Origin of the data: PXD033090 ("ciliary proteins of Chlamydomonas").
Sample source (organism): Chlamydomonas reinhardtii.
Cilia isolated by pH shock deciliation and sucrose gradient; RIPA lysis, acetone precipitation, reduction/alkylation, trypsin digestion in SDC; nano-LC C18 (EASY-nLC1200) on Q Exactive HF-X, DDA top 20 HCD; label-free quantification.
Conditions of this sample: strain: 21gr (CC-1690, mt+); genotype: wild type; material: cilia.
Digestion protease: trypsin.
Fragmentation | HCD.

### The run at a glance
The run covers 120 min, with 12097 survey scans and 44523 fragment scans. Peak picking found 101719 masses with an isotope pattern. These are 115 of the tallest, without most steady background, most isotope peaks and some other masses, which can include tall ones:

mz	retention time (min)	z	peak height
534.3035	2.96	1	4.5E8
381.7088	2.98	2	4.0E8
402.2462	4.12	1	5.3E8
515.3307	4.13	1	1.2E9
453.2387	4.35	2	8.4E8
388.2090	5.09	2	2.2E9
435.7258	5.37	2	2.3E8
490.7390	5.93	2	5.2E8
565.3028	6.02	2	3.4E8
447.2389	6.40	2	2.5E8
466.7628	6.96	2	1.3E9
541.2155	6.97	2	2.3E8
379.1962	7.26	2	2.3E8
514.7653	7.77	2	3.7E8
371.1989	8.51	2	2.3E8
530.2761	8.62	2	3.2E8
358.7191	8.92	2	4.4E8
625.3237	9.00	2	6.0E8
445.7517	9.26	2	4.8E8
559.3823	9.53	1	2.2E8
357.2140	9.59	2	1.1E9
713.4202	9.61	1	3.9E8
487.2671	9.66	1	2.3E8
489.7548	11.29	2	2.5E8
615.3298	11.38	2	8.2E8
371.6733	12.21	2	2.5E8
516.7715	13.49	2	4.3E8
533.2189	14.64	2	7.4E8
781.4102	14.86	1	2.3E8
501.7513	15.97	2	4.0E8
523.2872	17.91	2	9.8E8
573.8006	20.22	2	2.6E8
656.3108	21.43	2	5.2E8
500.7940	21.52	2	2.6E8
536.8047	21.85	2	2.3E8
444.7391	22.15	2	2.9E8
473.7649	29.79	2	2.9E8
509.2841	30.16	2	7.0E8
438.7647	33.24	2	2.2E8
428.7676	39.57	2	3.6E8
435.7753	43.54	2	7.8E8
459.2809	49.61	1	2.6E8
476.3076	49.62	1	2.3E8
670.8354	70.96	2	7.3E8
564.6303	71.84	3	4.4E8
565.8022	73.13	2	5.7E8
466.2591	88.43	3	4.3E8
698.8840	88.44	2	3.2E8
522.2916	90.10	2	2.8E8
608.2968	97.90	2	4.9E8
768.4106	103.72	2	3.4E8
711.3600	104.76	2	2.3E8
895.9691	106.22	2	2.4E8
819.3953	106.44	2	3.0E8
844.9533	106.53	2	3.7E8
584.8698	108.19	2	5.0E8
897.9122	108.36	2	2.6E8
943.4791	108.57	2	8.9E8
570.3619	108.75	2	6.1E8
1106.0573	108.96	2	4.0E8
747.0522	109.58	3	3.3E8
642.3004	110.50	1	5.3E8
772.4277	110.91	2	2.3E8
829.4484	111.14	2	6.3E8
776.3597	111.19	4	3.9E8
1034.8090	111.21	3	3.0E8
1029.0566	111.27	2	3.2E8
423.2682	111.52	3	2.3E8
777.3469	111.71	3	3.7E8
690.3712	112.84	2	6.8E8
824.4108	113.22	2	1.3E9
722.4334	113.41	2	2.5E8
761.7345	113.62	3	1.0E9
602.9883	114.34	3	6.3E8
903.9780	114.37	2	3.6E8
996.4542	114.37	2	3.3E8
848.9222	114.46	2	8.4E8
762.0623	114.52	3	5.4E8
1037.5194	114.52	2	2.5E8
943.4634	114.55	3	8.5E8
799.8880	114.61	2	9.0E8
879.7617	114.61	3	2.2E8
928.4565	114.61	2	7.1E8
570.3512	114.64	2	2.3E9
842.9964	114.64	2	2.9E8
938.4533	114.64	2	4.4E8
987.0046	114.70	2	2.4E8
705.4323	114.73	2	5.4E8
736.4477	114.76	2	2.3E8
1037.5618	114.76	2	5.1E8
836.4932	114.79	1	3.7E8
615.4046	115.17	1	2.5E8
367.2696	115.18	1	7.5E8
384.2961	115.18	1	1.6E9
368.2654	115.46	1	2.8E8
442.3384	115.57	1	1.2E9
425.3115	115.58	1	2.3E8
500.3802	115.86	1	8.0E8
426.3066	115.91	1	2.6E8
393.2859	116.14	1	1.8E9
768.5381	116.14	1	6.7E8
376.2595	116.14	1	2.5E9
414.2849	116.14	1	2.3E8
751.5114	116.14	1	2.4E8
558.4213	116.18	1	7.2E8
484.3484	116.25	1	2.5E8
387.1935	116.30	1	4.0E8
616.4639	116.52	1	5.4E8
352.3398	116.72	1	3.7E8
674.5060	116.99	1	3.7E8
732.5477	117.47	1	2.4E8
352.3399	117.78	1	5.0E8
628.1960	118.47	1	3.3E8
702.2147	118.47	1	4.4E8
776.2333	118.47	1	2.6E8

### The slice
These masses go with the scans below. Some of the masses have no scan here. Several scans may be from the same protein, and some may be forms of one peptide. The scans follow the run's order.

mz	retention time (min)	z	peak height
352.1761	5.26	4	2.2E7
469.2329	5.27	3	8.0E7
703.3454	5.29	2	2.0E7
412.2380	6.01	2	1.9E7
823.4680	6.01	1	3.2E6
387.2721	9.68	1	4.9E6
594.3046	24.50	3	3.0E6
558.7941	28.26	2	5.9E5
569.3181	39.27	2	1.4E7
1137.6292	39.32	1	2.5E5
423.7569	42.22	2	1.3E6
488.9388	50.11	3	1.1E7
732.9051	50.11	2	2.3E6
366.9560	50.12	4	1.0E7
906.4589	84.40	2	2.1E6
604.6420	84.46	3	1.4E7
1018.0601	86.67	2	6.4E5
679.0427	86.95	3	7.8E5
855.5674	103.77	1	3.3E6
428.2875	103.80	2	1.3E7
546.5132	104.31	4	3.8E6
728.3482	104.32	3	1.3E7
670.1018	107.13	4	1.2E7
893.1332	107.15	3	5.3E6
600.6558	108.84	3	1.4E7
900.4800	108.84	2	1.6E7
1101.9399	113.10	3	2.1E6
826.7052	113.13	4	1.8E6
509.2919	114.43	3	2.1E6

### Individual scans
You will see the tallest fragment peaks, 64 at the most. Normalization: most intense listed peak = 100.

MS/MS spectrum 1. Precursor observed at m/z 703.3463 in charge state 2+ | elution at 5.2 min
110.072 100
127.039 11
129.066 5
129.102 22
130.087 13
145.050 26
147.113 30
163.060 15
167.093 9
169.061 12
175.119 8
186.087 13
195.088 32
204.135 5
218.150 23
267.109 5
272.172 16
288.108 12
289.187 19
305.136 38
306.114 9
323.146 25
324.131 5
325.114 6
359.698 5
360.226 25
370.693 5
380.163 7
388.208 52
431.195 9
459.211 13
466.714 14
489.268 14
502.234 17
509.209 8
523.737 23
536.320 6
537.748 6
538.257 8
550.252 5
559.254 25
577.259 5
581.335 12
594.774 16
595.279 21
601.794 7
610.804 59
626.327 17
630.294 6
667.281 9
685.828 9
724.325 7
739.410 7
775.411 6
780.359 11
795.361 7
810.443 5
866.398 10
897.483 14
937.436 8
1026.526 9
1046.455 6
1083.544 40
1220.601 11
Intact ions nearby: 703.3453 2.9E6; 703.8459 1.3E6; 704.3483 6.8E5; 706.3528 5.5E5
Peak identities: imm. H (110.072); y1-H2O (129.102); y1-NH3 (130.087); y1 (147.113); HG-CO internal (167.093); b2-NH3 (169.061); b2 (186.087); HG internal (195.088); y2 (218.150); HE internal (267.109); y3 (289.187); b3-H2O (305.136); b3 (323.146); HGE internal (324.131); y4 (360.226); b4 (380.163); b9 2+ (459.211); y5 (489.268); b5 (509.209); b10 2+ (523.737); b11-H2O 2+ (550.252); b11 2+ (559.254); b12 2+ (594.774); b12 2+ isotope (595.279); y12-H2O 2+ (601.794); y12 2+ (610.804); y6 (626.327); b13 2+ (630.294); b7 (667.281); y7 (739.410); b8 (780.359); y8 (810.443); y9 (897.483); y10 (1026.526); b10 (1046.455); y11 (1083.544); y12 (1220.601)
Assignment: GQHGESALHEAAAK
Assignment confidence: 99%
Protein: Uncharacterized protein (CHLRE_17g735350v5, A0A2K3CRC2)

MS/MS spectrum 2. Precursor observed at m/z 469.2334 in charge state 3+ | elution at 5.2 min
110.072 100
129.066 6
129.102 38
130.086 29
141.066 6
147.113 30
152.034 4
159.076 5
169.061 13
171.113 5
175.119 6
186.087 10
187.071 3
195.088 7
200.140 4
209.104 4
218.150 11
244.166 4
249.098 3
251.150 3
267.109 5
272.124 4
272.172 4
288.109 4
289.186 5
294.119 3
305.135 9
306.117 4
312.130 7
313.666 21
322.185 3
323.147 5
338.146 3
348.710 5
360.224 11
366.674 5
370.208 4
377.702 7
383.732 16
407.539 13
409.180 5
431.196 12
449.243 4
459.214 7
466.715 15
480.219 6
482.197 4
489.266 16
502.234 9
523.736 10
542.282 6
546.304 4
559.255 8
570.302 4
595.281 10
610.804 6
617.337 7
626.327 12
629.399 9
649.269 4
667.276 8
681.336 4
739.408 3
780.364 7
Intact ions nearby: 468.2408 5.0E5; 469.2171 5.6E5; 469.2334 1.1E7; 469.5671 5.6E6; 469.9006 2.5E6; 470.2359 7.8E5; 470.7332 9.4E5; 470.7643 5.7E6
Same neutral mass as scan 1, in a different charge state and at about the same time. Shared peaks include scan 1's y1, y2, y3, y4, y5, y6, y7 and y12 2+.
Peak identities: imm. H (110.072); y1-H2O (129.102); y1-NH3 (130.086); SA-H2O internal (141.066); y1 (147.113); SA internal (159.076); b2-NH3 (169.061); b2 (186.087); GE internal (187.071); HG internal (195.088); y2-H2O (200.140); y2 (218.150); HE-H2O internal (249.098); LH internal (251.150); HE internal (267.109); EAA internal (272.124); y3 (289.186); b3-H2O (305.135); b3-NH3 (306.117); y6 2+ (313.666); ALH internal (322.185); b3 (323.147); HEA internal (338.146); y4 (360.224); y7 2+ (370.208); y12 3+ (407.539); HEAA internal (409.180); y9 2+ (449.243); b9 2+ (459.214); y5 (489.266); b10 2+ (523.736); b11 2+ (559.255); y12 2+ (610.804); y6 (626.327); b7-H2O (649.269); b7 (667.276); y7 (739.408); b8 (780.364)
Assignment: GQHGESALHEAAAK
Assignment confidence: 99%
Protein: Uncharacterized protein (CHLRE_17g735350v5, A0A2K3CRC2)

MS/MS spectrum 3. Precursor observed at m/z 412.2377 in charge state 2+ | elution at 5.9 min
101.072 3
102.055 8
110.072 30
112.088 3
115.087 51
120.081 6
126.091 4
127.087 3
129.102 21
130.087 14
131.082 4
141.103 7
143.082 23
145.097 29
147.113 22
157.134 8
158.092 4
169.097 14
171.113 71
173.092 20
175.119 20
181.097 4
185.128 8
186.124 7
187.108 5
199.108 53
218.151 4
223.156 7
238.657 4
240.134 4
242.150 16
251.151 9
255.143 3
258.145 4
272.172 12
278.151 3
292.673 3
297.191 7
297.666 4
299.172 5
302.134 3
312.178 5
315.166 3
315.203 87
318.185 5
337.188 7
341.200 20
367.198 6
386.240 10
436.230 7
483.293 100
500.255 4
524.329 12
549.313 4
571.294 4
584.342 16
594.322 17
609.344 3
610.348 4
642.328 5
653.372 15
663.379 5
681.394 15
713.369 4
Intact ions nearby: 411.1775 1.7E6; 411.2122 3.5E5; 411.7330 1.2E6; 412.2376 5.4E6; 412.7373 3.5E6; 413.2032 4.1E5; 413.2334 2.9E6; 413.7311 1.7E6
Peak identities: a2 (115.087); y1-H2O (129.102); y1-NH3 (130.087); AP-CO internal (141.103); b2 (143.082); y1 (147.113); AP internal (169.097); PT-CO internal (171.113); PT-H2O internal (181.097); PT internal (199.108); y2 (218.151); b3 (240.134); y5 2+ (242.150); y6 2+ (292.673); y3-H2O (297.191); y3 (315.203); PAPA internal (337.188); y7 2+ (341.200); APTP internal (367.198); y4 (386.240); y5 (483.293); y6 (584.342); y7-H2O (663.379); y7 (681.394)
Assignment: AAPTPAPAK
Assignment confidence: 99%
Protein: Uncharacterized protein (CHLRE_17g735350v5, A0A2K3CRC2)

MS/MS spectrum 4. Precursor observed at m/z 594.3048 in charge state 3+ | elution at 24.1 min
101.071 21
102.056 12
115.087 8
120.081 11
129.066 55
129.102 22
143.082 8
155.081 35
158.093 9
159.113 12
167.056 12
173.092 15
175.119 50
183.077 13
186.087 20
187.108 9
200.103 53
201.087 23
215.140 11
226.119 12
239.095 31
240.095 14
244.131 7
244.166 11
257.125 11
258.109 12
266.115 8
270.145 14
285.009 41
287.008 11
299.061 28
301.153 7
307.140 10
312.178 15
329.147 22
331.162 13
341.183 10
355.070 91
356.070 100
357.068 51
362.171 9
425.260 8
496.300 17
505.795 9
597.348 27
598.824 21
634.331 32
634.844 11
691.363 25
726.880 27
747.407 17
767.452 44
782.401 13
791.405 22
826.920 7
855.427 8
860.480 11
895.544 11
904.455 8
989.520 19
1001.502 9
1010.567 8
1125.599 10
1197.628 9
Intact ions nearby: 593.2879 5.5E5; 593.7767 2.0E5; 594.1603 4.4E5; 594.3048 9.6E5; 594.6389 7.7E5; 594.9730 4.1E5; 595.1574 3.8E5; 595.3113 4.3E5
Peak identities: a2 (101.071); imm. E (102.056); b2 (129.066); y1-NH3 (158.093); y1 (175.119); b3 (200.103); ANA internal (257.125); GAE internal (258.109); a4 (301.153); y2 (312.178); b4 (329.147); y3 (425.260); y4 (496.300); y9 2+ (505.795); y5 (597.348); y11 2+ (598.824); y13 2+ (691.363); y14 2+ (726.880); y7 (767.452); y15-H2O 2+ (782.401); y15 2+ (791.405); y16 2+ (826.920); y17 2+ (855.427); y8 (895.544); y9 (1010.567); y10 (1125.599)
Assignment: AGAEANAADDKGLTALHR
Assignment confidence: 99%
Protein: Uncharacterized protein (CHLRE_17g735350v5, A0A2K3CRC2)

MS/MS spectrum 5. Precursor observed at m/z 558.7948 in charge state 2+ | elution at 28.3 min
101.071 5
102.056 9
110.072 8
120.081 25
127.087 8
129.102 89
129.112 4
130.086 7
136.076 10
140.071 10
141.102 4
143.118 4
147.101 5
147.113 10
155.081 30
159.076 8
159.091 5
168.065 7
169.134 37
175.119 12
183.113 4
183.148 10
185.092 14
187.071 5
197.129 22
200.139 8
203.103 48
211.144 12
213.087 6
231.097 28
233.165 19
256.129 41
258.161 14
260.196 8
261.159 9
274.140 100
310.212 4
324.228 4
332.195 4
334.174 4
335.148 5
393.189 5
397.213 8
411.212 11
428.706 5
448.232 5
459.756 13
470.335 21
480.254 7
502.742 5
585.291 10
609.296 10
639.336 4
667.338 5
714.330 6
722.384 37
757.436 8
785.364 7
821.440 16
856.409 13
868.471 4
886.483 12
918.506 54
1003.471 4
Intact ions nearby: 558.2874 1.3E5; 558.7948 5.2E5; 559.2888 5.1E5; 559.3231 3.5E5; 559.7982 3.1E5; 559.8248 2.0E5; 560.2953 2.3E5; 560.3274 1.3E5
Peak identities: imm. E (102.056); y1-H2O (129.102); y1-NH3 (130.086); y1 (147.113); a2 (203.103); b2-H2O (213.087); b2 (231.097); y2 (260.196); y4 (470.335); y7 (757.436); y8-H2O (868.471); y8 (886.483)
Assignment: TEEGETPLLK
Assignment confidence: 99%
Protein: Uncharacterized protein (CHLRE_17g735350v5, A0A2K3CRC2)

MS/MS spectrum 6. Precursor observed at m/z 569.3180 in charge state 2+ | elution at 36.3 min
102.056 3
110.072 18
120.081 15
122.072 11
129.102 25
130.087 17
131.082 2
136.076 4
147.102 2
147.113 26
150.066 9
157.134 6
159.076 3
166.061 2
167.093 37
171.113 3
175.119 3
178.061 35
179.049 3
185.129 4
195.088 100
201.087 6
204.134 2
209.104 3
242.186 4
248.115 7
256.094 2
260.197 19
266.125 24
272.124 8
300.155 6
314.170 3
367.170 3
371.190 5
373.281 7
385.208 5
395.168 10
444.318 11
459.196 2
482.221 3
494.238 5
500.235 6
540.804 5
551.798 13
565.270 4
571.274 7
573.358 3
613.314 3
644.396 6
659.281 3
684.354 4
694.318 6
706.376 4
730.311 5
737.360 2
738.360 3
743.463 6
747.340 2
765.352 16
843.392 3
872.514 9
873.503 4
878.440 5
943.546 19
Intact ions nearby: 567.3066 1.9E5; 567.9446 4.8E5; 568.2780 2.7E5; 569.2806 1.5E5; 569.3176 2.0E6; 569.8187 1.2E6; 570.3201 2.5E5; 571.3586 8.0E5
Peak identities: imm. E (102.056); imm. H (110.072); y1-H2O (129.102); y1-NH3 (130.087); y1 (147.113); AL-CO internal (157.134); a2 (167.093); VA internal (171.113); AL internal (185.129); b2 (195.088); AE internal (201.087); HA internal (209.104); y2-H2O (242.186); b3-H2O (248.115); y2 (260.197); b3 (266.125); AEA internal (272.124); AEV internal (300.155); EAL internal (314.170); a4 (367.170); AEVA internal (371.190); y3 (373.281); AEAL internal (385.208); b4 (395.168); y4 (444.318); b5 (494.238); y10 2+ (540.804); b6 (565.270); y5 (573.358); y6 (644.396); b7 (694.318); a8 (737.360); y7 (743.463); b8-H2O (747.340); b8 (765.352); y8 (872.514); b9 (878.440); y9 (943.546)
Assignment: GHAEVAEALLK
Assignment confidence: 99%
Protein: Uncharacterized protein (CHLRE_17g735350v5, A0A2K3CRC2)

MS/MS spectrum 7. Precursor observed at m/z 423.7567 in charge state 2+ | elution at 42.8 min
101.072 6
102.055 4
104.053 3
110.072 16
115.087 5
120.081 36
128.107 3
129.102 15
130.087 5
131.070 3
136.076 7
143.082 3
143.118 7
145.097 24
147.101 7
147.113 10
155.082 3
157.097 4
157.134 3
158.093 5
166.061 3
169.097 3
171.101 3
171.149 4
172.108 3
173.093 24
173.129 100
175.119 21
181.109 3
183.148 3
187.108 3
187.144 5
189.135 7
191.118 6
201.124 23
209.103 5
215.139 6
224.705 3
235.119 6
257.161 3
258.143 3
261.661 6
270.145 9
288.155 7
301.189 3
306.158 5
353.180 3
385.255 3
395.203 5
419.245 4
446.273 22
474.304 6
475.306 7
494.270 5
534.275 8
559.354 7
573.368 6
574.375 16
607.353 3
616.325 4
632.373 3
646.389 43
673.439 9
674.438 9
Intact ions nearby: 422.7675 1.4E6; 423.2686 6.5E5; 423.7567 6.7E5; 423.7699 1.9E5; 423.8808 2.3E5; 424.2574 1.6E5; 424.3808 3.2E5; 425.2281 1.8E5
Peak identities: y1-NH3 (158.093); a2 (173.129); y1 (175.119); b2 (201.124); b3-H2O (270.145); b3 (288.155); y4 (446.273); y5 (559.354); y6 (646.389)
Assignment: LSSLLASR
Assignment confidence: 45%
Protein: Uncharacterized protein (CHLRE_10g462901v5, A0A2K3DC07), if the peptide is right

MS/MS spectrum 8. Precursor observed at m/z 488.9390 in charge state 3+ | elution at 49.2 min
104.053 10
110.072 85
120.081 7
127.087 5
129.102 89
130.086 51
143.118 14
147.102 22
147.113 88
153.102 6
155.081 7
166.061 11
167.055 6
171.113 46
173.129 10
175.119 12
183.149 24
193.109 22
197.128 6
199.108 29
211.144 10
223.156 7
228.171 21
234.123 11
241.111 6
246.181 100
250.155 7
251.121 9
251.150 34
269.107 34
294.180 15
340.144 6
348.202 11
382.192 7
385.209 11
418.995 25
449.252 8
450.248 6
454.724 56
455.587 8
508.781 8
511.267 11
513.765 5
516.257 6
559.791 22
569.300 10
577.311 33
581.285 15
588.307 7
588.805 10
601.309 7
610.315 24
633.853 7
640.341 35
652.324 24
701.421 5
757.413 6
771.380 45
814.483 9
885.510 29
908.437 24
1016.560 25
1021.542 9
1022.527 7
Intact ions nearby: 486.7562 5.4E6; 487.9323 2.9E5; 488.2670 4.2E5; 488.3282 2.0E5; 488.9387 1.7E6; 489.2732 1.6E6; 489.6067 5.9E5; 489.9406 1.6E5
Peak identities: imm. M (104.053); imm. H (110.072); y1-H2O (129.102); y1-NH3 (130.086); y1 (147.113); a2 (171.113); PL-CO internal (183.149); b2 (199.108); PL internal (211.144); LH-CO internal (223.156); y2-H2O (228.171); HM-CO internal (241.111); y2 (246.181); LH internal (251.150); HM internal (269.107); b3-H2O (294.180); HMA internal (340.144); PLH internal (348.202); LHM internal (382.192); y10 3+ (385.209); b4 (449.252); y9 2+ (508.781); y10 2+ (577.311); b11-H2O 2+ (601.309); b11 2+ (610.315); y11 2+ (633.853); y7 (814.483); y8 (885.510); y9 (1016.560)
Assignment: TPLHMASLRPDVK
Assignment confidence: 99%
Protein: Uncharacterized protein (CHLRE_17g735350v5, A0A2K3CRC2)

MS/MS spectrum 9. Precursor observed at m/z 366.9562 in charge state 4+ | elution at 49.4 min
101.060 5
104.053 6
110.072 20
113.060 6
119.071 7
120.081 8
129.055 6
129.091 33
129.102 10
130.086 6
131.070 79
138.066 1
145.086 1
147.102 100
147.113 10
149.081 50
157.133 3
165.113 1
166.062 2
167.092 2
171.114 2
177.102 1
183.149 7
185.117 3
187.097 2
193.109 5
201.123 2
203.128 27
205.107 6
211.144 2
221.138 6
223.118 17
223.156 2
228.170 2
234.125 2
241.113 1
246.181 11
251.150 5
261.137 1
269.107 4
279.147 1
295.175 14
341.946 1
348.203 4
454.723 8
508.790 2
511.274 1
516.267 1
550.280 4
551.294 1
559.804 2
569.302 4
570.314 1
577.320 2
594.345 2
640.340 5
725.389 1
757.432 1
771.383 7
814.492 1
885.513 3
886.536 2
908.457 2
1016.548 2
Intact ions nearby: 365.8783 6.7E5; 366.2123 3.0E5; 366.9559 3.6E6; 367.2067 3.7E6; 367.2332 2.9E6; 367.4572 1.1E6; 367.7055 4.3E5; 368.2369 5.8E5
Same neutral mass as scan 8, at another charge and at about the same time. Shared peaks include scan 8's y1, y2, y7, y8, y9, y9 2+ and y10 2+.
Peak identities: imm. M (104.053); imm. H (110.072); y1-H2O (129.102); y1-NH3 (130.086); y1 (147.113); a2 (171.114); y2-H2O (228.170); y2 (246.181); y9 2+ (508.790); y10 2+ (577.320); y7 (814.492); y8 (885.513); y9 (1016.548)
Assignment: TPLHMASLRPDVK
Assignment confidence: 90%
Protein: Uncharacterized protein (CHLRE_17g735350v5, A0A2K3CRC2)

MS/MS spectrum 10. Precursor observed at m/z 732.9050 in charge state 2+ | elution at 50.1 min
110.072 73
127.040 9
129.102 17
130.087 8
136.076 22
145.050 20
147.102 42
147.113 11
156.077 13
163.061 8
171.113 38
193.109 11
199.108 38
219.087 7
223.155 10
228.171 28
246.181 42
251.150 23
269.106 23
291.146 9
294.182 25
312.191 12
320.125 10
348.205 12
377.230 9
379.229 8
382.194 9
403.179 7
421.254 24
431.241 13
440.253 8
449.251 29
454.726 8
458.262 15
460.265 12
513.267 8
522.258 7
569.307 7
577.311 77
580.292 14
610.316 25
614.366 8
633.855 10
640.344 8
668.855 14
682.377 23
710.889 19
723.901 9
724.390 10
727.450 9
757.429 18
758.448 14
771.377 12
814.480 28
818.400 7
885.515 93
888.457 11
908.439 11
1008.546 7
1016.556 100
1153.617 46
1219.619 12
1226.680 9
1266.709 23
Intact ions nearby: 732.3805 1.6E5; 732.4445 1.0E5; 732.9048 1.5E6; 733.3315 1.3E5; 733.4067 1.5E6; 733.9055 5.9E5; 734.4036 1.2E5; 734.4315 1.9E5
Same neutral mass as scan 9, at another charge. Shared peaks include scan 9's y1, y2, y7, y8, y9 and y10 2+.
Peak identities: imm. H (110.072); y1-H2O (129.102); y1-NH3 (130.087); y1 (147.113); a2 (171.113); b2 (199.108); LH-CO internal (223.155); y2-H2O (228.171); y2 (246.181); LH internal (251.150); HM internal (269.106); b3-H2O (294.182); b3 (312.191); PLH internal (348.205); LHM internal (382.194); a4 (421.254); b4-H2O (431.241); y4-H2O (440.253); b4 (449.251); y4 (458.262); y10 2+ (577.311); b5 (580.292); b11 2+ (610.316); y5 (614.366); y11 2+ (633.855); y12 2+ (682.377); parent-H2O 2+ (723.901); parent-NH3 2+ (724.390); y6 (727.450); y7 (814.480); y8 (885.515); y9 (1016.556); y10 (1153.617); b11 (1219.619); y11 (1266.709)
Assignment: TPLHMASLRPDVK
Assignment confidence: 99%
Protein: Uncharacterized protein (CHLRE_17g735350v5, A0A2K3CRC2)

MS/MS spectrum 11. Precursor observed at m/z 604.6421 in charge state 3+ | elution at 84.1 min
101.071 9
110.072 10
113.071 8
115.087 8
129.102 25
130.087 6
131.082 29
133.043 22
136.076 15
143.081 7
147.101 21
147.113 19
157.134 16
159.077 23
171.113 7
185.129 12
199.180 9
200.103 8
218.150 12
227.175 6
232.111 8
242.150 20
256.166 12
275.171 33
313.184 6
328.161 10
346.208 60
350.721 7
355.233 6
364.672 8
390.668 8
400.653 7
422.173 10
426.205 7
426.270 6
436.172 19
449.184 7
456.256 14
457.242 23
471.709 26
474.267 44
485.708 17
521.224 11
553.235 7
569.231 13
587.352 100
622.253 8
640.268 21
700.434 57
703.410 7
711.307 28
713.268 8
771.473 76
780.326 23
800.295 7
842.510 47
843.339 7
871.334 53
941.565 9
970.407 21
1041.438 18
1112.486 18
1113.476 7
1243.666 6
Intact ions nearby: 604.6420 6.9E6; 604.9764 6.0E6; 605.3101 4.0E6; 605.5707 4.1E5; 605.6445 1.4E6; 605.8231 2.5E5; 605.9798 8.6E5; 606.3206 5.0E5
Peak identities: imm. Q (101.071); imm. H (110.072); AA-CO internal (115.087); y1-H2O (129.102); y1-NH3 (130.087); a2 (131.082); imm. C(cam) (133.043); AA internal (143.081); y1 (147.113); AL-CO internal (157.134); b2 (159.077); VA internal (171.113); AL internal (185.129); LL-CO internal (199.180); QA internal (200.103); y2 (218.150); LL internal (227.175); LQ internal (242.150); AAL internal (256.166); y3 (275.171); LQA internal (313.184); QAGA internal (328.161); y4 (346.208); y7 2+ (350.721); LLQ internal (355.233); ALLQ internal (426.270); b9 2+ (436.172); y5-NH3 (457.242); y5 (474.267); b10 2+ (485.708); b11 2+ (521.224); b6 (569.231); y6 (587.352); b7-H2O (622.253); b7 (640.268); y7 (700.434); b8 (711.307); y8 (771.473); y9 (842.510); a9 (843.339); b9 (871.334); b10 (970.407); b11 (1041.438); b12 (1112.486)
Assignment: ASSEGHAAC(+57.02)VAALLQAGAK
Assignment confidence: 99%
Protein: Uncharacterized protein (CHLRE_17g735350v5, A0A2K3CRC2)

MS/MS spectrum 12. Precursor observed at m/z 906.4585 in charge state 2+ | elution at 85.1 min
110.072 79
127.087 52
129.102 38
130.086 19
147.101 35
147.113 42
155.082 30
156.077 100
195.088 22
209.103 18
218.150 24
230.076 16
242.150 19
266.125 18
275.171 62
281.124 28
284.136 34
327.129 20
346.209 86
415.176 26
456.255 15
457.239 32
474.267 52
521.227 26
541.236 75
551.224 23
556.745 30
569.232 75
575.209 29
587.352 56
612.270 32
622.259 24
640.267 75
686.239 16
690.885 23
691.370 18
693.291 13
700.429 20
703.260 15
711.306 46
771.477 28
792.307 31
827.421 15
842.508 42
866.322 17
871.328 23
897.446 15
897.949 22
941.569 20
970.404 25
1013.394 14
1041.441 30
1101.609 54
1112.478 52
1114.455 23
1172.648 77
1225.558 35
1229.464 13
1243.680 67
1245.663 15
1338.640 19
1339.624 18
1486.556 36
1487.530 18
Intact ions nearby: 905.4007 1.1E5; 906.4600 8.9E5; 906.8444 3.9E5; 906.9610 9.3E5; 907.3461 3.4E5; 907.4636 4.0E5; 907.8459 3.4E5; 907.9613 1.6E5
Same neutral mass as scan 11, at another charge. Recurring here: scan 11's y2, y3, y4, y5, y6, y7, y8 and y9.
Peak identities: imm. H (110.072); y1-H2O (129.102); y1-NH3 (130.086); y1 (147.113); GH internal (195.088); HA internal (209.103); y2 (218.150); LQ internal (242.150); GHA internal (266.125); y3 (275.171); y4 (346.209); y5-NH3 (457.239); y5 (474.267); b11 2+ (521.227); a6 (541.236); b6-H2O (551.224); b12 2+ (556.745); b6 (569.232); y6 (587.352); a7 (612.270); b7-H2O (622.259); b7 (640.267); b8-H2O (693.291); y7 (700.429); b8 (711.306); y8 (771.477); y17 2+ (827.421); y9 (842.508); b9 (871.328); parent-H2O 2+ (897.446); parent-NH3 2+ (897.949); y10 (941.569); b10 (970.404); b11 (1041.441); y11 (1101.609); b12 (1112.478); y12 (1172.648); b13 (1225.558); y13 (1243.680); b14 (1338.640)
Assignment: ASSEGHAAC(+57.02)VAALLQAGAK
Assignment confidence: 99%
Protein: Uncharacterized protein (CHLRE_17g735350v5, A0A2K3CRC2)

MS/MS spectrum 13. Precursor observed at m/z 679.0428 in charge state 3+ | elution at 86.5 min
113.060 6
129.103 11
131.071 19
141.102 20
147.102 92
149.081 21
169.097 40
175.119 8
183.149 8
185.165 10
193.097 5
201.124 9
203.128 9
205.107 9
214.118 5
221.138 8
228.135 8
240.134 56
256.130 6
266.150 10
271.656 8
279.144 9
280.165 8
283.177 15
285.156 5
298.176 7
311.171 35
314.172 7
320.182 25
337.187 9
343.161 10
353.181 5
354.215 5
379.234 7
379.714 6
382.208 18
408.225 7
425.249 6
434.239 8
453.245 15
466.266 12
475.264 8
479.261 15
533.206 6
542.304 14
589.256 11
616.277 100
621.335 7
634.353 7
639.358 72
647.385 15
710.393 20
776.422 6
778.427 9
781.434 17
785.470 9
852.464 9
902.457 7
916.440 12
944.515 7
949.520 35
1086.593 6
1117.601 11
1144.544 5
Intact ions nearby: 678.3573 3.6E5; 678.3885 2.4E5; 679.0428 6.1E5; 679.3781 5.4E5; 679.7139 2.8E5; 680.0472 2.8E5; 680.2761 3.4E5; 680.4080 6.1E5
Peak identities: y1 (175.119); AAA internal (214.118); b3 (240.134); SPA internal (256.130); PAP internal (266.150); y6 2+ (271.656); PIS-H2O internal (280.165); a4 (283.177); PIS internal (298.176); b4 (311.171); y7 2+ (320.182); APAP internal (337.187); SPAP internal (353.181); a5 (354.215); PAPI internal (379.234); b5 (382.208); PAAAP internal (408.225); a6 (425.249); b6 (453.245); PAPIS internal (466.266); y11 2+ (475.264); PAAAPA internal (479.261); y6 (542.304); b8 (621.335); y7 (639.358); y8 (710.393); y9 (781.434); y10 (852.464); y11 (949.520); b13 (1086.593); y13 (1117.601)
Assignment: AAPAAAPAPISPAPAAAPPAAGAR
Assignment confidence: 98%
Protein: Uncharacterized protein (CHLRE_17g735350v5, A0A2K3CRC2)

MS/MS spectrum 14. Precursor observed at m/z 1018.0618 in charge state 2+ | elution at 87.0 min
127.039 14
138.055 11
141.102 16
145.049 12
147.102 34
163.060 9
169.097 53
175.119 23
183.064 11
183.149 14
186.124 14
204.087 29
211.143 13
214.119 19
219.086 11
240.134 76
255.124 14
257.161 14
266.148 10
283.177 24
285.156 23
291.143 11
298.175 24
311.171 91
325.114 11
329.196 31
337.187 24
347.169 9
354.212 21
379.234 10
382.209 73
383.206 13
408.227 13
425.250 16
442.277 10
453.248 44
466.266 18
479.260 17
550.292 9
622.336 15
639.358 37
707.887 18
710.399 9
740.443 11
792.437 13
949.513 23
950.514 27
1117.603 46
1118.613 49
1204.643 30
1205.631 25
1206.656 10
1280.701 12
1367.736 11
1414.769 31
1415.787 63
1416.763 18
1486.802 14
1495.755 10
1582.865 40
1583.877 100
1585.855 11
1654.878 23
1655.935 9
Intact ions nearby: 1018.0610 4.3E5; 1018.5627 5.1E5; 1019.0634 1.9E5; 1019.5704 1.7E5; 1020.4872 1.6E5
The same neutral mass as scan 13, in a different charge state and at about the same time. The peaks in common include that scan's b4, b5, b6, y1, y7, y8, y11 and y13.
Peak identities: y1 (175.119); AAA internal (214.119); b3 (240.134); PAP internal (266.148); a4 (283.177); PIS internal (298.175); b4 (311.171); APAP internal (337.187); a5 (354.212); PAPI internal (379.234); b5 (382.209); PAAAP internal (408.227); a6 (425.250); b6 (453.248); PAPIS internal (466.266); PAAAPA internal (479.260); b7 (550.292); y7-NH3 (622.336); y7 (639.358); y16 2+ (707.887); y8 (710.399); y11 (949.513); y11 isotope (950.514); y13 (1117.603); y13 isotope (1118.613); y14 (1204.643); y16 (1414.769); y18 (1582.865)
Assignment: AAPAAAPAPISPAPAAAPPAAGAR
Assignment confidence: 95%
Protein: Uncharacterized protein (CHLRE_17g735350v5, A0A2K3CRC2)

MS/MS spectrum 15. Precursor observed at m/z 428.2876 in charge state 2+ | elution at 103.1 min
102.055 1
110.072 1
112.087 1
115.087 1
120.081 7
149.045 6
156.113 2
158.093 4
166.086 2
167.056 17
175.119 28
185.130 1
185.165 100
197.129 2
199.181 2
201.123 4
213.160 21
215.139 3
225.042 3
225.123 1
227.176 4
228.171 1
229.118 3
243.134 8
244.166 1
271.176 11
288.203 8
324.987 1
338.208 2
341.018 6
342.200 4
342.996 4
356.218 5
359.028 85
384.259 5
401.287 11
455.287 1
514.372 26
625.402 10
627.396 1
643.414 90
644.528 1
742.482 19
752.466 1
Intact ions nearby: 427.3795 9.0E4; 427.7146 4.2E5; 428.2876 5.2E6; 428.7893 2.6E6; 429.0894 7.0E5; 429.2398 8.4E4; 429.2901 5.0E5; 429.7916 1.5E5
Peak identities: imm. E (102.055); imm. R-NH3 (112.087); y1-NH3 (158.093); y1 (175.119); a2 (185.165); LL-CO internal (199.181); VE-CO internal (201.123); b2 (213.160); EL-CO internal (215.139); EL-H2O internal (225.123); LL internal (227.176); VE internal (229.118); EL internal (243.134); y2-NH3 (271.176); y2 (288.203); ELL-H2O internal (338.208); b3 (342.200); ELL internal (356.218); y3-NH3 (384.259); y3 (401.287); b4 (455.287); y4 (514.372); y5-H2O (625.402); y5 (643.414); y6 (742.482)
Assignment: LVELLLR
Assignment confidence: 99%
Protein: Uncharacterized protein (CHLRE_17g735350v5, A0A2K3CRC2)

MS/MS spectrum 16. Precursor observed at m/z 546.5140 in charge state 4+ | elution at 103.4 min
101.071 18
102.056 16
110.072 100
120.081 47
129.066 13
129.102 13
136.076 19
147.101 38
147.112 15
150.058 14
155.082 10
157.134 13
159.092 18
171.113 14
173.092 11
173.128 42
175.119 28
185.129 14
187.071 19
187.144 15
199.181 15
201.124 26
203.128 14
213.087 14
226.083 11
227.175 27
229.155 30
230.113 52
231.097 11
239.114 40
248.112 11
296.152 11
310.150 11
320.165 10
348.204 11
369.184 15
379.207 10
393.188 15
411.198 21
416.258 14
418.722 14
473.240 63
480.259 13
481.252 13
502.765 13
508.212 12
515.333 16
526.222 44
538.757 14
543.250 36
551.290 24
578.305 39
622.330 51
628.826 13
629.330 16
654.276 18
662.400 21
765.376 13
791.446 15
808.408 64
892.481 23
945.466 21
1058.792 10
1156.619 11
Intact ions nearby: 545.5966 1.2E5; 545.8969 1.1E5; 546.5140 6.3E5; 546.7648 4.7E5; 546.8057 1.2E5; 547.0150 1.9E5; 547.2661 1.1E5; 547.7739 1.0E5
Peak identities: imm. Q (101.071); imm. E (102.056); imm. H (110.072); imm. F (120.081); TA-H2O internal (155.082); imm. W (159.092); TA internal (173.092); y1 (175.119); GE internal (187.071); ET-H2O internal (213.087); ET internal (231.097); b2 (239.114); b3 (310.150); PLH internal (348.204); y3 (379.207); b4-H2O (393.188); b4 (411.198); y8 2+ (473.240); y4 (480.259); b5-H2O (508.212); b5 (526.222); y5 (551.290); y10 2+ (578.305); y6 (622.330); y11 2+ (628.826); y11 2+ isotope (629.330); b6 (654.276); y14 2+ (765.376); y7 (808.408); y8 (945.466)
Assignment: HTATDQSGETPLHWAATFGR
Assignment confidence: 99%
Protein: Uncharacterized protein (CHLRE_17g735350v5, A0A2K3CRC2)

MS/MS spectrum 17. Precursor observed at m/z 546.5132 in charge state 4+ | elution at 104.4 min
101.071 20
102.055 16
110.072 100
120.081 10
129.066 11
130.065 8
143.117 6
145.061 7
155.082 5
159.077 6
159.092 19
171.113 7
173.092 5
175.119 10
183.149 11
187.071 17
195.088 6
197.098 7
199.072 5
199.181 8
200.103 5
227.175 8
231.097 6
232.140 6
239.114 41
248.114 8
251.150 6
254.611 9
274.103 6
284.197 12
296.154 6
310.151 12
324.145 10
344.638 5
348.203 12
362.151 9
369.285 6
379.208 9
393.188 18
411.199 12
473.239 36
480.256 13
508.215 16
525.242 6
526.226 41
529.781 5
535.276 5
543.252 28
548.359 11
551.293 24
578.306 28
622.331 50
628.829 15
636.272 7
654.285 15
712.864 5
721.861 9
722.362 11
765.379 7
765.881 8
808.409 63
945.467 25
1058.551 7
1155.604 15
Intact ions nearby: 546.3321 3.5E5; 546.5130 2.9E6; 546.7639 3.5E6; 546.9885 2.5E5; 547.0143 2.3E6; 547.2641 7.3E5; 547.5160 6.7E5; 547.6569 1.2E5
The same precursor as scan 16. Shared peaks include that scan's y5, y6, y7, y8, y8 2+, y10 2+, y11 2+ and y14 2+.
Peak identities: imm. Q (101.071); imm. E (102.055); imm. H (110.072); imm. F (120.081); SG internal (145.061); TA-H2O internal (155.082); GE-CO internal (159.077); imm. W (159.092); TA internal (173.092); y1 (175.119); GE internal (187.071); b4-H2O 2+ (197.098); ET internal (231.097); y2 (232.140); b2 (239.114); LH internal (251.150); b5-H2O 2+ (254.611); SGE internal (274.103); b3 (310.151); HW internal (324.145); PLH internal (348.203); y3 (379.208); b4-H2O (393.188); b4 (411.199); y8 2+ (473.239); y4 (480.256); b5-H2O (508.215); b5 (526.226); y9 2+ (529.781); y5 (551.293); y10 2+ (578.306); y6 (622.331); y11 2+ (628.829); b6-H2O (636.272); b6 (654.285); y13 2+ (721.861); y13 2+ isotope (722.362); y14 2+ (765.379); y14 2+ isotope (765.881); y7 (808.409); y8 (945.467); y9 (1058.551); y10 (1155.604)
Assignment: HTATDQSGETPLHWAATFGR
Assignment confidence: 99%
Protein: Uncharacterized protein (CHLRE_17g735350v5, A0A2K3CRC2)

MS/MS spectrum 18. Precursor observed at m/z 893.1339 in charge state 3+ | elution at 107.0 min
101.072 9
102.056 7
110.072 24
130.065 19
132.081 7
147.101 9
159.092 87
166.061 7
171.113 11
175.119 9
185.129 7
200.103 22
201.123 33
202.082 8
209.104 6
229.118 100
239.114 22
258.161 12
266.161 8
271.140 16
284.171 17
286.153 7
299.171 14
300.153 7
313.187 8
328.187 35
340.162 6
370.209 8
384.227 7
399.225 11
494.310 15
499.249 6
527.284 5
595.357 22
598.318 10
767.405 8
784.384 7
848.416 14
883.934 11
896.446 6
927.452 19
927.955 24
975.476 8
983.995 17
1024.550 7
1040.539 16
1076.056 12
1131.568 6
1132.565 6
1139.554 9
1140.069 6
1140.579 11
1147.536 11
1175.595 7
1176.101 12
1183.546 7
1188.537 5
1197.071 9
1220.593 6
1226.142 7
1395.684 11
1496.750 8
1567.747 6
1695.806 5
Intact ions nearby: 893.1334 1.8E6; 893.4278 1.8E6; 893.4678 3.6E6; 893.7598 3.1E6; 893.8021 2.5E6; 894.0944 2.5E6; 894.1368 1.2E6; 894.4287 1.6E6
Peak identities: imm. Q (101.072); imm. E (102.056); imm. H (110.072); VA internal (171.113); AL internal (185.129); AQ internal (200.103); a2 (201.123); b2 (229.118); y2-H2O (266.161); AQA internal (271.140); y2 (284.171); VAQ internal (299.171); EVA internal (300.153); QAL internal (313.187); b3 (328.187); VAQA internal (370.209); AQAL internal (384.227); b4 (399.225); y4 (494.310); b5 (527.284); y5 (595.357); b6 (598.318); y7 (767.405); y15 2+ (784.384); y17 2+ (848.416); y18 2+ (883.934); y8 (896.446); y19 2+ (927.452); y19 2+ isotope (927.955); y20-NH3 2+ (975.476); y20 2+ (983.995); y9 (1024.550); y21 2+ (1040.539); y22 2+ (1076.056); y23-NH3 2+ (1131.568); b24-NH3 2+ (1132.565); y10 (1139.554); y23 2+ (1140.069); y23 2+ isotope (1140.579); y24 2+ (1175.595); y24 2+ isotope (1176.101); y13 (1395.684); y14 (1496.750); y17 (1695.806)
Assignment: VEVAQALLSAGAATGAQDKEGDTPLHK
Assignment confidence: 99%
Protein: Uncharacterized protein (CHLRE_17g735350v5, A0A2K3CRC2)

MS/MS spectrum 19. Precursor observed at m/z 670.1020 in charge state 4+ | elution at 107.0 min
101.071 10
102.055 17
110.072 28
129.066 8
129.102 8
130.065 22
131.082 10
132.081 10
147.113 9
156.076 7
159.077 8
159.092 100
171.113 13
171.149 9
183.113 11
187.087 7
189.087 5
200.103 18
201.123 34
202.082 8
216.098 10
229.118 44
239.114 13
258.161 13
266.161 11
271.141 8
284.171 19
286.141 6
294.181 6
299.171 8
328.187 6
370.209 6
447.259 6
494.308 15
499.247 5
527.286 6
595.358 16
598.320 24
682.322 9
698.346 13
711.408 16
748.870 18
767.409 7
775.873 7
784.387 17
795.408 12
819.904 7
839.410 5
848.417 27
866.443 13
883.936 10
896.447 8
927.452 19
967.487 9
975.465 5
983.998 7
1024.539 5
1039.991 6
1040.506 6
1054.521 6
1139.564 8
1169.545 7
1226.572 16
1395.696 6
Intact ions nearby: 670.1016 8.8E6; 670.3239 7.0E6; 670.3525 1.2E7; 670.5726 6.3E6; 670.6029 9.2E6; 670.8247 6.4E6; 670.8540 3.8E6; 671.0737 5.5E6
The same neutral mass as scan 18, in a different charge state and at about the same time. Recurring here: scan 18's y9, y10, y13, y15 2+, y17 2+, y18 2+, y19 2+ and y20 2+.
Peak identities: imm. Q (101.071); imm. E (102.055); imm. H (110.072); AG internal (129.066); y1-H2O (129.102); SA-CO internal (131.082); y1 (147.113); SA internal (159.077); VA internal (171.113); AQ internal (200.103); a2 (201.123); SAG internal (216.098); b2 (229.118); y2-H2O (266.161); AQA internal (271.141); y2 (284.171); VAQ internal (299.171); b3 (328.187); VAQA internal (370.209); y4 (494.308); b5 (527.286); y5 (595.358); b6 (598.320); y13 2+ (698.346); b7 (711.408); y14 2+ (748.870); y7 (767.409); y15-NH3 2+ (775.873); y15 2+ (784.387); y16 2+ (819.904); y17-H2O 2+ (839.410); y17 2+ (848.417); y18 2+ (883.936); y8 (896.447); y19 2+ (927.452); y20 2+ (983.998); y9 (1024.539); y10 (1139.564); y13 (1395.696)
Assignment: VEVAQALLSAGAATGAQDKEGDTPLHK
Assignment confidence: 99%
Protein: Uncharacterized protein (CHLRE_17g735350v5, A0A2K3CRC2)

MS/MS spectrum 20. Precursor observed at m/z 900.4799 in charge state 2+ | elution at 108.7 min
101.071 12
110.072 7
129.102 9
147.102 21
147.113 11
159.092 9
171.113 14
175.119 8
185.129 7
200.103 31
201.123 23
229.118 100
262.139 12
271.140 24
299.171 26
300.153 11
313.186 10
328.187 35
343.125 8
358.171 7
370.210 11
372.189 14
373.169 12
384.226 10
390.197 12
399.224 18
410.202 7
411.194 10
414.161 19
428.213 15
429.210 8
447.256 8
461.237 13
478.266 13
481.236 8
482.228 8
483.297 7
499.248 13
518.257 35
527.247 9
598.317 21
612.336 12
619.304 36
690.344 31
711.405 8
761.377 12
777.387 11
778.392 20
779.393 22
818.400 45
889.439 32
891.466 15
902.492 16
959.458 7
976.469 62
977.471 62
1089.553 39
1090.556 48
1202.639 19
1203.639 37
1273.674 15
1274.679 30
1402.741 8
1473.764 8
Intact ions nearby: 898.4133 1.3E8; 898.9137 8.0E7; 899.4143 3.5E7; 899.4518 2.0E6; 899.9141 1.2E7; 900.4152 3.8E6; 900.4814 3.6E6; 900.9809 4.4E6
Against scan 19, the neutral mass is about 877.43 Da lighter. Recurring here: that scan's b2, b3, b6, b7 and y1. Shifted by that mass: that scan's y13 to 518.257 (y5 here).
Peak identities: imm. Q (101.071); y1-H2O (129.102); y1 (147.113); VA internal (171.113); AL internal (185.129); AQ internal (200.103); a2 (201.123); b2 (229.118); y2 (262.139); AQA internal (271.140); VAQ internal (299.171); EVA internal (300.153); QAL internal (313.186); b3 (328.187); TGAQ internal (358.171); VAQA internal (370.210); y3-H2O (372.189); y3-NH3 (373.169); AQAL internal (384.226); y3 (390.197); b4 (399.224); EVAQ internal (428.213); y4 (461.237); y5 (518.257); b6 (598.317); y6 (619.304); y7 (690.344); b7 (711.405); y8 (761.377); y9 (818.400); y10 (889.439); parent-H2O 2+ (891.466); y11 (976.469); y11 isotope (977.471); y12 (1089.553); y12 isotope (1090.556); y13 (1202.639); y14 (1273.674)
Assignment: VEVAQALLSAGAATGAQDK
Assignment confidence: 99%
Protein: Uncharacterized protein (CHLRE_17g735350v5, A0A2K3CRC2)

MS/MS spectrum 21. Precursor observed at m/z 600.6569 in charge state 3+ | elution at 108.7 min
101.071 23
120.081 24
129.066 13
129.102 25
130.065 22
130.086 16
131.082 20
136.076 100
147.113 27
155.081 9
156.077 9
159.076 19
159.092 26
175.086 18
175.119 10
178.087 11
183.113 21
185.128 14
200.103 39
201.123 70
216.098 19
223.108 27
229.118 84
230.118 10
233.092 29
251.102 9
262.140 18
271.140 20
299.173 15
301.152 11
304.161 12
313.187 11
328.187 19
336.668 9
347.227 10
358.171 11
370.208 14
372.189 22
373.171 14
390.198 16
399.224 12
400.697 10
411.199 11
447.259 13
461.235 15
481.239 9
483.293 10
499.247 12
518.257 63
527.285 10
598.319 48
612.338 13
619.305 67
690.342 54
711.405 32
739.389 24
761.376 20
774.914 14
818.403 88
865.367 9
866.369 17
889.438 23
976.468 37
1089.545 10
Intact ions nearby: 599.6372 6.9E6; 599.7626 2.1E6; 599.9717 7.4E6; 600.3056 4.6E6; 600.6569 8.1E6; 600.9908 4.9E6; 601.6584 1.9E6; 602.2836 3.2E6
Same neutral mass as scan 20, at another charge and at about the same time. Recurring here: scan 20's y5, y6, y7, y8, y9, y10, y11 and y12.
Peak identities: imm. Q (101.071); AG internal (129.066); y1-H2O (129.102); y1-NH3 (130.086); SA-CO internal (131.082); y1 (147.113); SA internal (159.076); AL internal (185.128); AQ internal (200.103); a2 (201.123); SAG internal (216.098); b2 (229.118); y2 (262.140); AQA internal (271.140); VAQ internal (299.173); y6-H2O 2+ (301.152); QAL internal (313.187); b3 (328.187); y7-H2O 2+ (336.668); TGAQ internal (358.171); VAQA internal (370.208); y3-H2O (372.189); y3-NH3 (373.171); y3 (390.198); b4 (399.224); y9-H2O 2+ (400.697); y4 (461.235); y5 (518.257); b5 (527.285); b6 (598.319); y6 (619.305); y7 (690.342); b7 (711.405); y8 (761.376); y9 (818.403); y10 (889.438); y11 (976.468); y12 (1089.545)
Assignment: VEVAQALLSAGAATGAQDK
Assignment confidence: 99%
Protein: Uncharacterized protein (CHLRE_17g735350v5, A0A2K3CRC2)

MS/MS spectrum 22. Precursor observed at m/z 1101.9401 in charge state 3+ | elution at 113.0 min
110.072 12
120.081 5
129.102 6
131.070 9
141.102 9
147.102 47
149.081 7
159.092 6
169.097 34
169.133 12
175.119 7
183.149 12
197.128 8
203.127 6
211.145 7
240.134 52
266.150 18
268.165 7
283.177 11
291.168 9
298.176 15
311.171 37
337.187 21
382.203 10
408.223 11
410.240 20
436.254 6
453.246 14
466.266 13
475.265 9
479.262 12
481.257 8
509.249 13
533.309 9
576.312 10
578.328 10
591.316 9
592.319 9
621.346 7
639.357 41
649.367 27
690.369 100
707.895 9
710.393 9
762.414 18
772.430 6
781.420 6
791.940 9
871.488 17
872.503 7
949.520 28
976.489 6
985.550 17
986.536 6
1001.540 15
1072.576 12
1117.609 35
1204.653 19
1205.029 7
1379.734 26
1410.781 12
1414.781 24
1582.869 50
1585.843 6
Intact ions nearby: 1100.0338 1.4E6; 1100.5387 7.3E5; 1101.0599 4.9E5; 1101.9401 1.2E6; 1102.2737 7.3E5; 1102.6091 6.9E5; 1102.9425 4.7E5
Peak identities: y1 (175.119); AAP internal (240.134); APP internal (266.150); APV internal (268.165); a4 (283.177); PIS internal (298.176); b4 (311.171); PAAP internal (337.187); PAAAP internal (408.223); b5 (410.240); PVPAA internal (436.254); PAPIS internal (466.266); y11 2+ (475.265); PAAAPA internal (479.262); PVPAAP internal (533.309); b7 (578.328); y7 (639.357); b8 (649.367); y16 2+ (707.895); y8 (710.393); y18 2+ (791.940); y11 (949.520); b12 (985.550); y13 (1117.609); y14 (1204.653); b17 (1410.781); y16 (1414.781); y18 (1582.869)
Assignment: AAAPVPAAPPAAPVSAAPAAAPAPISPAPAAAPPAAGAR via the M+1 peak
Assignment confidence: 90%
Protein: Uncharacterized protein (CHLRE_17g735350v5, A0A2K3CRC2)

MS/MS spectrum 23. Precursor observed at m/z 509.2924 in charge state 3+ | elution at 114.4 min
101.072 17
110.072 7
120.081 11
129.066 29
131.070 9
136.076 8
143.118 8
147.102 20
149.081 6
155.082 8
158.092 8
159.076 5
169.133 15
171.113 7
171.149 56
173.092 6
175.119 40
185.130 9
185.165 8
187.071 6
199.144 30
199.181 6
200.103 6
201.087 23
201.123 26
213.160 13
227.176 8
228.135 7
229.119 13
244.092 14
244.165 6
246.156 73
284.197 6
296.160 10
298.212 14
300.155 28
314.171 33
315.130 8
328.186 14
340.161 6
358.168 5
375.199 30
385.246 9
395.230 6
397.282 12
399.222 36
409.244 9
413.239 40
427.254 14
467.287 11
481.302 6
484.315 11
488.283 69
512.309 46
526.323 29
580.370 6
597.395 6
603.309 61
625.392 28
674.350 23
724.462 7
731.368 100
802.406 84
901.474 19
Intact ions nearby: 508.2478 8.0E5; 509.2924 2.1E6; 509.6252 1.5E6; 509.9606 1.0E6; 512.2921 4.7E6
Peak identities: AG-CO internal (101.072); AG internal (129.066); VA-CO internal (143.118); y1-NH3 (158.092); AD-CO internal (159.076); VA internal (171.113); a2 (171.149); EA-CO internal (173.092); y1 (175.119); AL internal (185.130); LV-CO internal (185.165); AD internal (187.071); b2 (199.144); LL-CO internal (199.181); AGA internal (200.103); EA internal (201.087); VE-CO internal (201.123); LV internal (213.160); LL internal (227.176); VAG internal (228.135); VE internal (229.119); GAD internal (244.092); y2 (246.156); LVA internal (284.197); EAL-H2O internal (296.160); ALL internal (298.212); VEA internal (300.155); EAL internal (314.171); AGAD internal (315.130); b3 (328.186); y3-NH3 (358.168); y3 (375.199); ALLV internal (397.282); b4 (399.222); VEAL internal (413.239); EALL internal (427.254); a5 (484.315); y4 (488.283); b5 (512.309); a6 (597.395); y5 (603.309); b6 (625.392); y6 (674.350); b7 (724.462); y7 (731.368); y8 (802.406); y9 (901.474)
Assignment: VVEALLVAGADLEAR
Assignment confidence: 99%
Protein: Uncharacterized protein (CHLRE_17g735350v5, A0A2K3CRC2)

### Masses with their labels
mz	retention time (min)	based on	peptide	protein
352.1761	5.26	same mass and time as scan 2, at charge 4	GQHGESALHEAAAK	Uncharacterized protein (A0A2K3CRC2)
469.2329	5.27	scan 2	GQHGESALHEAAAK	Uncharacterized protein (A0A2K3CRC2)
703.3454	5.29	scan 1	GQHGESALHEAAAK	Uncharacterized protein (A0A2K3CRC2)
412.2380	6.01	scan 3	AAPTPAPAK	Uncharacterized protein (A0A2K3CRC2)
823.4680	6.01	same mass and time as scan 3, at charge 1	AAPTPAPAK	Uncharacterized protein (A0A2K3CRC2)
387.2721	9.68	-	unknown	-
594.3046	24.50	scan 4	AGAEANAADDKGLTALHR	Uncharacterized protein (A0A2K3CRC2)
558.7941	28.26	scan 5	TEEGETPLLK	Uncharacterized protein (A0A2K3CRC2)
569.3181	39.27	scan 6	GHAEVAEALLK	Uncharacterized protein (A0A2K3CRC2)
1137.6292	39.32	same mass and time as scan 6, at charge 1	GHAEVAEALLK	Uncharacterized protein (A0A2K3CRC2)
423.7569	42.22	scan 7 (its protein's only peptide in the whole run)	LSSLLASR (only a guess)	Uncharacterized protein (A0A2K3DC07), if the peptide is right (rests on one peptide)
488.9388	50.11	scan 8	TPLHMASLRPDVK	Uncharacterized protein (A0A2K3CRC2)
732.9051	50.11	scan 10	TPLHMASLRPDVK	Uncharacterized protein (A0A2K3CRC2)
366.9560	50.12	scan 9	TPLHMASLRPDVK	Uncharacterized protein (A0A2K3CRC2)
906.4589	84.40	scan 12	ASSEGHAAC(+57.02)VAALLQAGAK	Uncharacterized protein (A0A2K3CRC2)
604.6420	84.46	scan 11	ASSEGHAAC(+57.02)VAALLQAGAK	Uncharacterized protein (A0A2K3CRC2)
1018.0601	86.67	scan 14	AAPAAAPAPISPAPAAAPPAAGAR	Uncharacterized protein (A0A2K3CRC2)
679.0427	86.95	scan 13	AAPAAAPAPISPAPAAAPPAAGAR	Uncharacterized protein (A0A2K3CRC2)
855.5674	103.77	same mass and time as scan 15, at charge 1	LVELLLR	Uncharacterized protein (A0A2K3CRC2)
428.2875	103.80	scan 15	LVELLLR	Uncharacterized protein (A0A2K3CRC2)
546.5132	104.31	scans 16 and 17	HTATDQSGETPLHWAATFGR	Uncharacterized protein (A0A2K3CRC2)
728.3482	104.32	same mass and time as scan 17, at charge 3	HTATDQSGETPLHWAATFGR	Uncharacterized protein (A0A2K3CRC2)
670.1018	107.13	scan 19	VEVAQALLSAGAATGAQDKEGDTPLHK	Uncharacterized protein (A0A2K3CRC2)
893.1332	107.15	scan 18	VEVAQALLSAGAATGAQDKEGDTPLHK	Uncharacterized protein (A0A2K3CRC2)
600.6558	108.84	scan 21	VEVAQALLSAGAATGAQDK	Uncharacterized protein (A0A2K3CRC2)
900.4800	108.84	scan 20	VEVAQALLSAGAATGAQDK	Uncharacterized protein (A0A2K3CRC2)
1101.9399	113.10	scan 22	AAAPVPAAPPAAPVSAAPAAAPAPISPAPAAAPPAAGAR via the M+1 peak	Uncharacterized protein (A0A2K3CRC2)
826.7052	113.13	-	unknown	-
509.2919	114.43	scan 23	VVEALLVAGADLEAR	Uncharacterized protein (A0A2K3CRC2)

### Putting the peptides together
- Scans 1, 2, 3, 4, 5, 6, 8, 9, 10, 11, 12, 13, 14, 15, 16, 17, 18, 19, 20, 21, 22 and 23: 14 peptides of Uncharacterized protein (CHLRE_17g735350v5, A0A2K3CRC2). These scans cover residues 12-20, 33-71, 152-171, 180-222 and 231-321 of its 371 residues.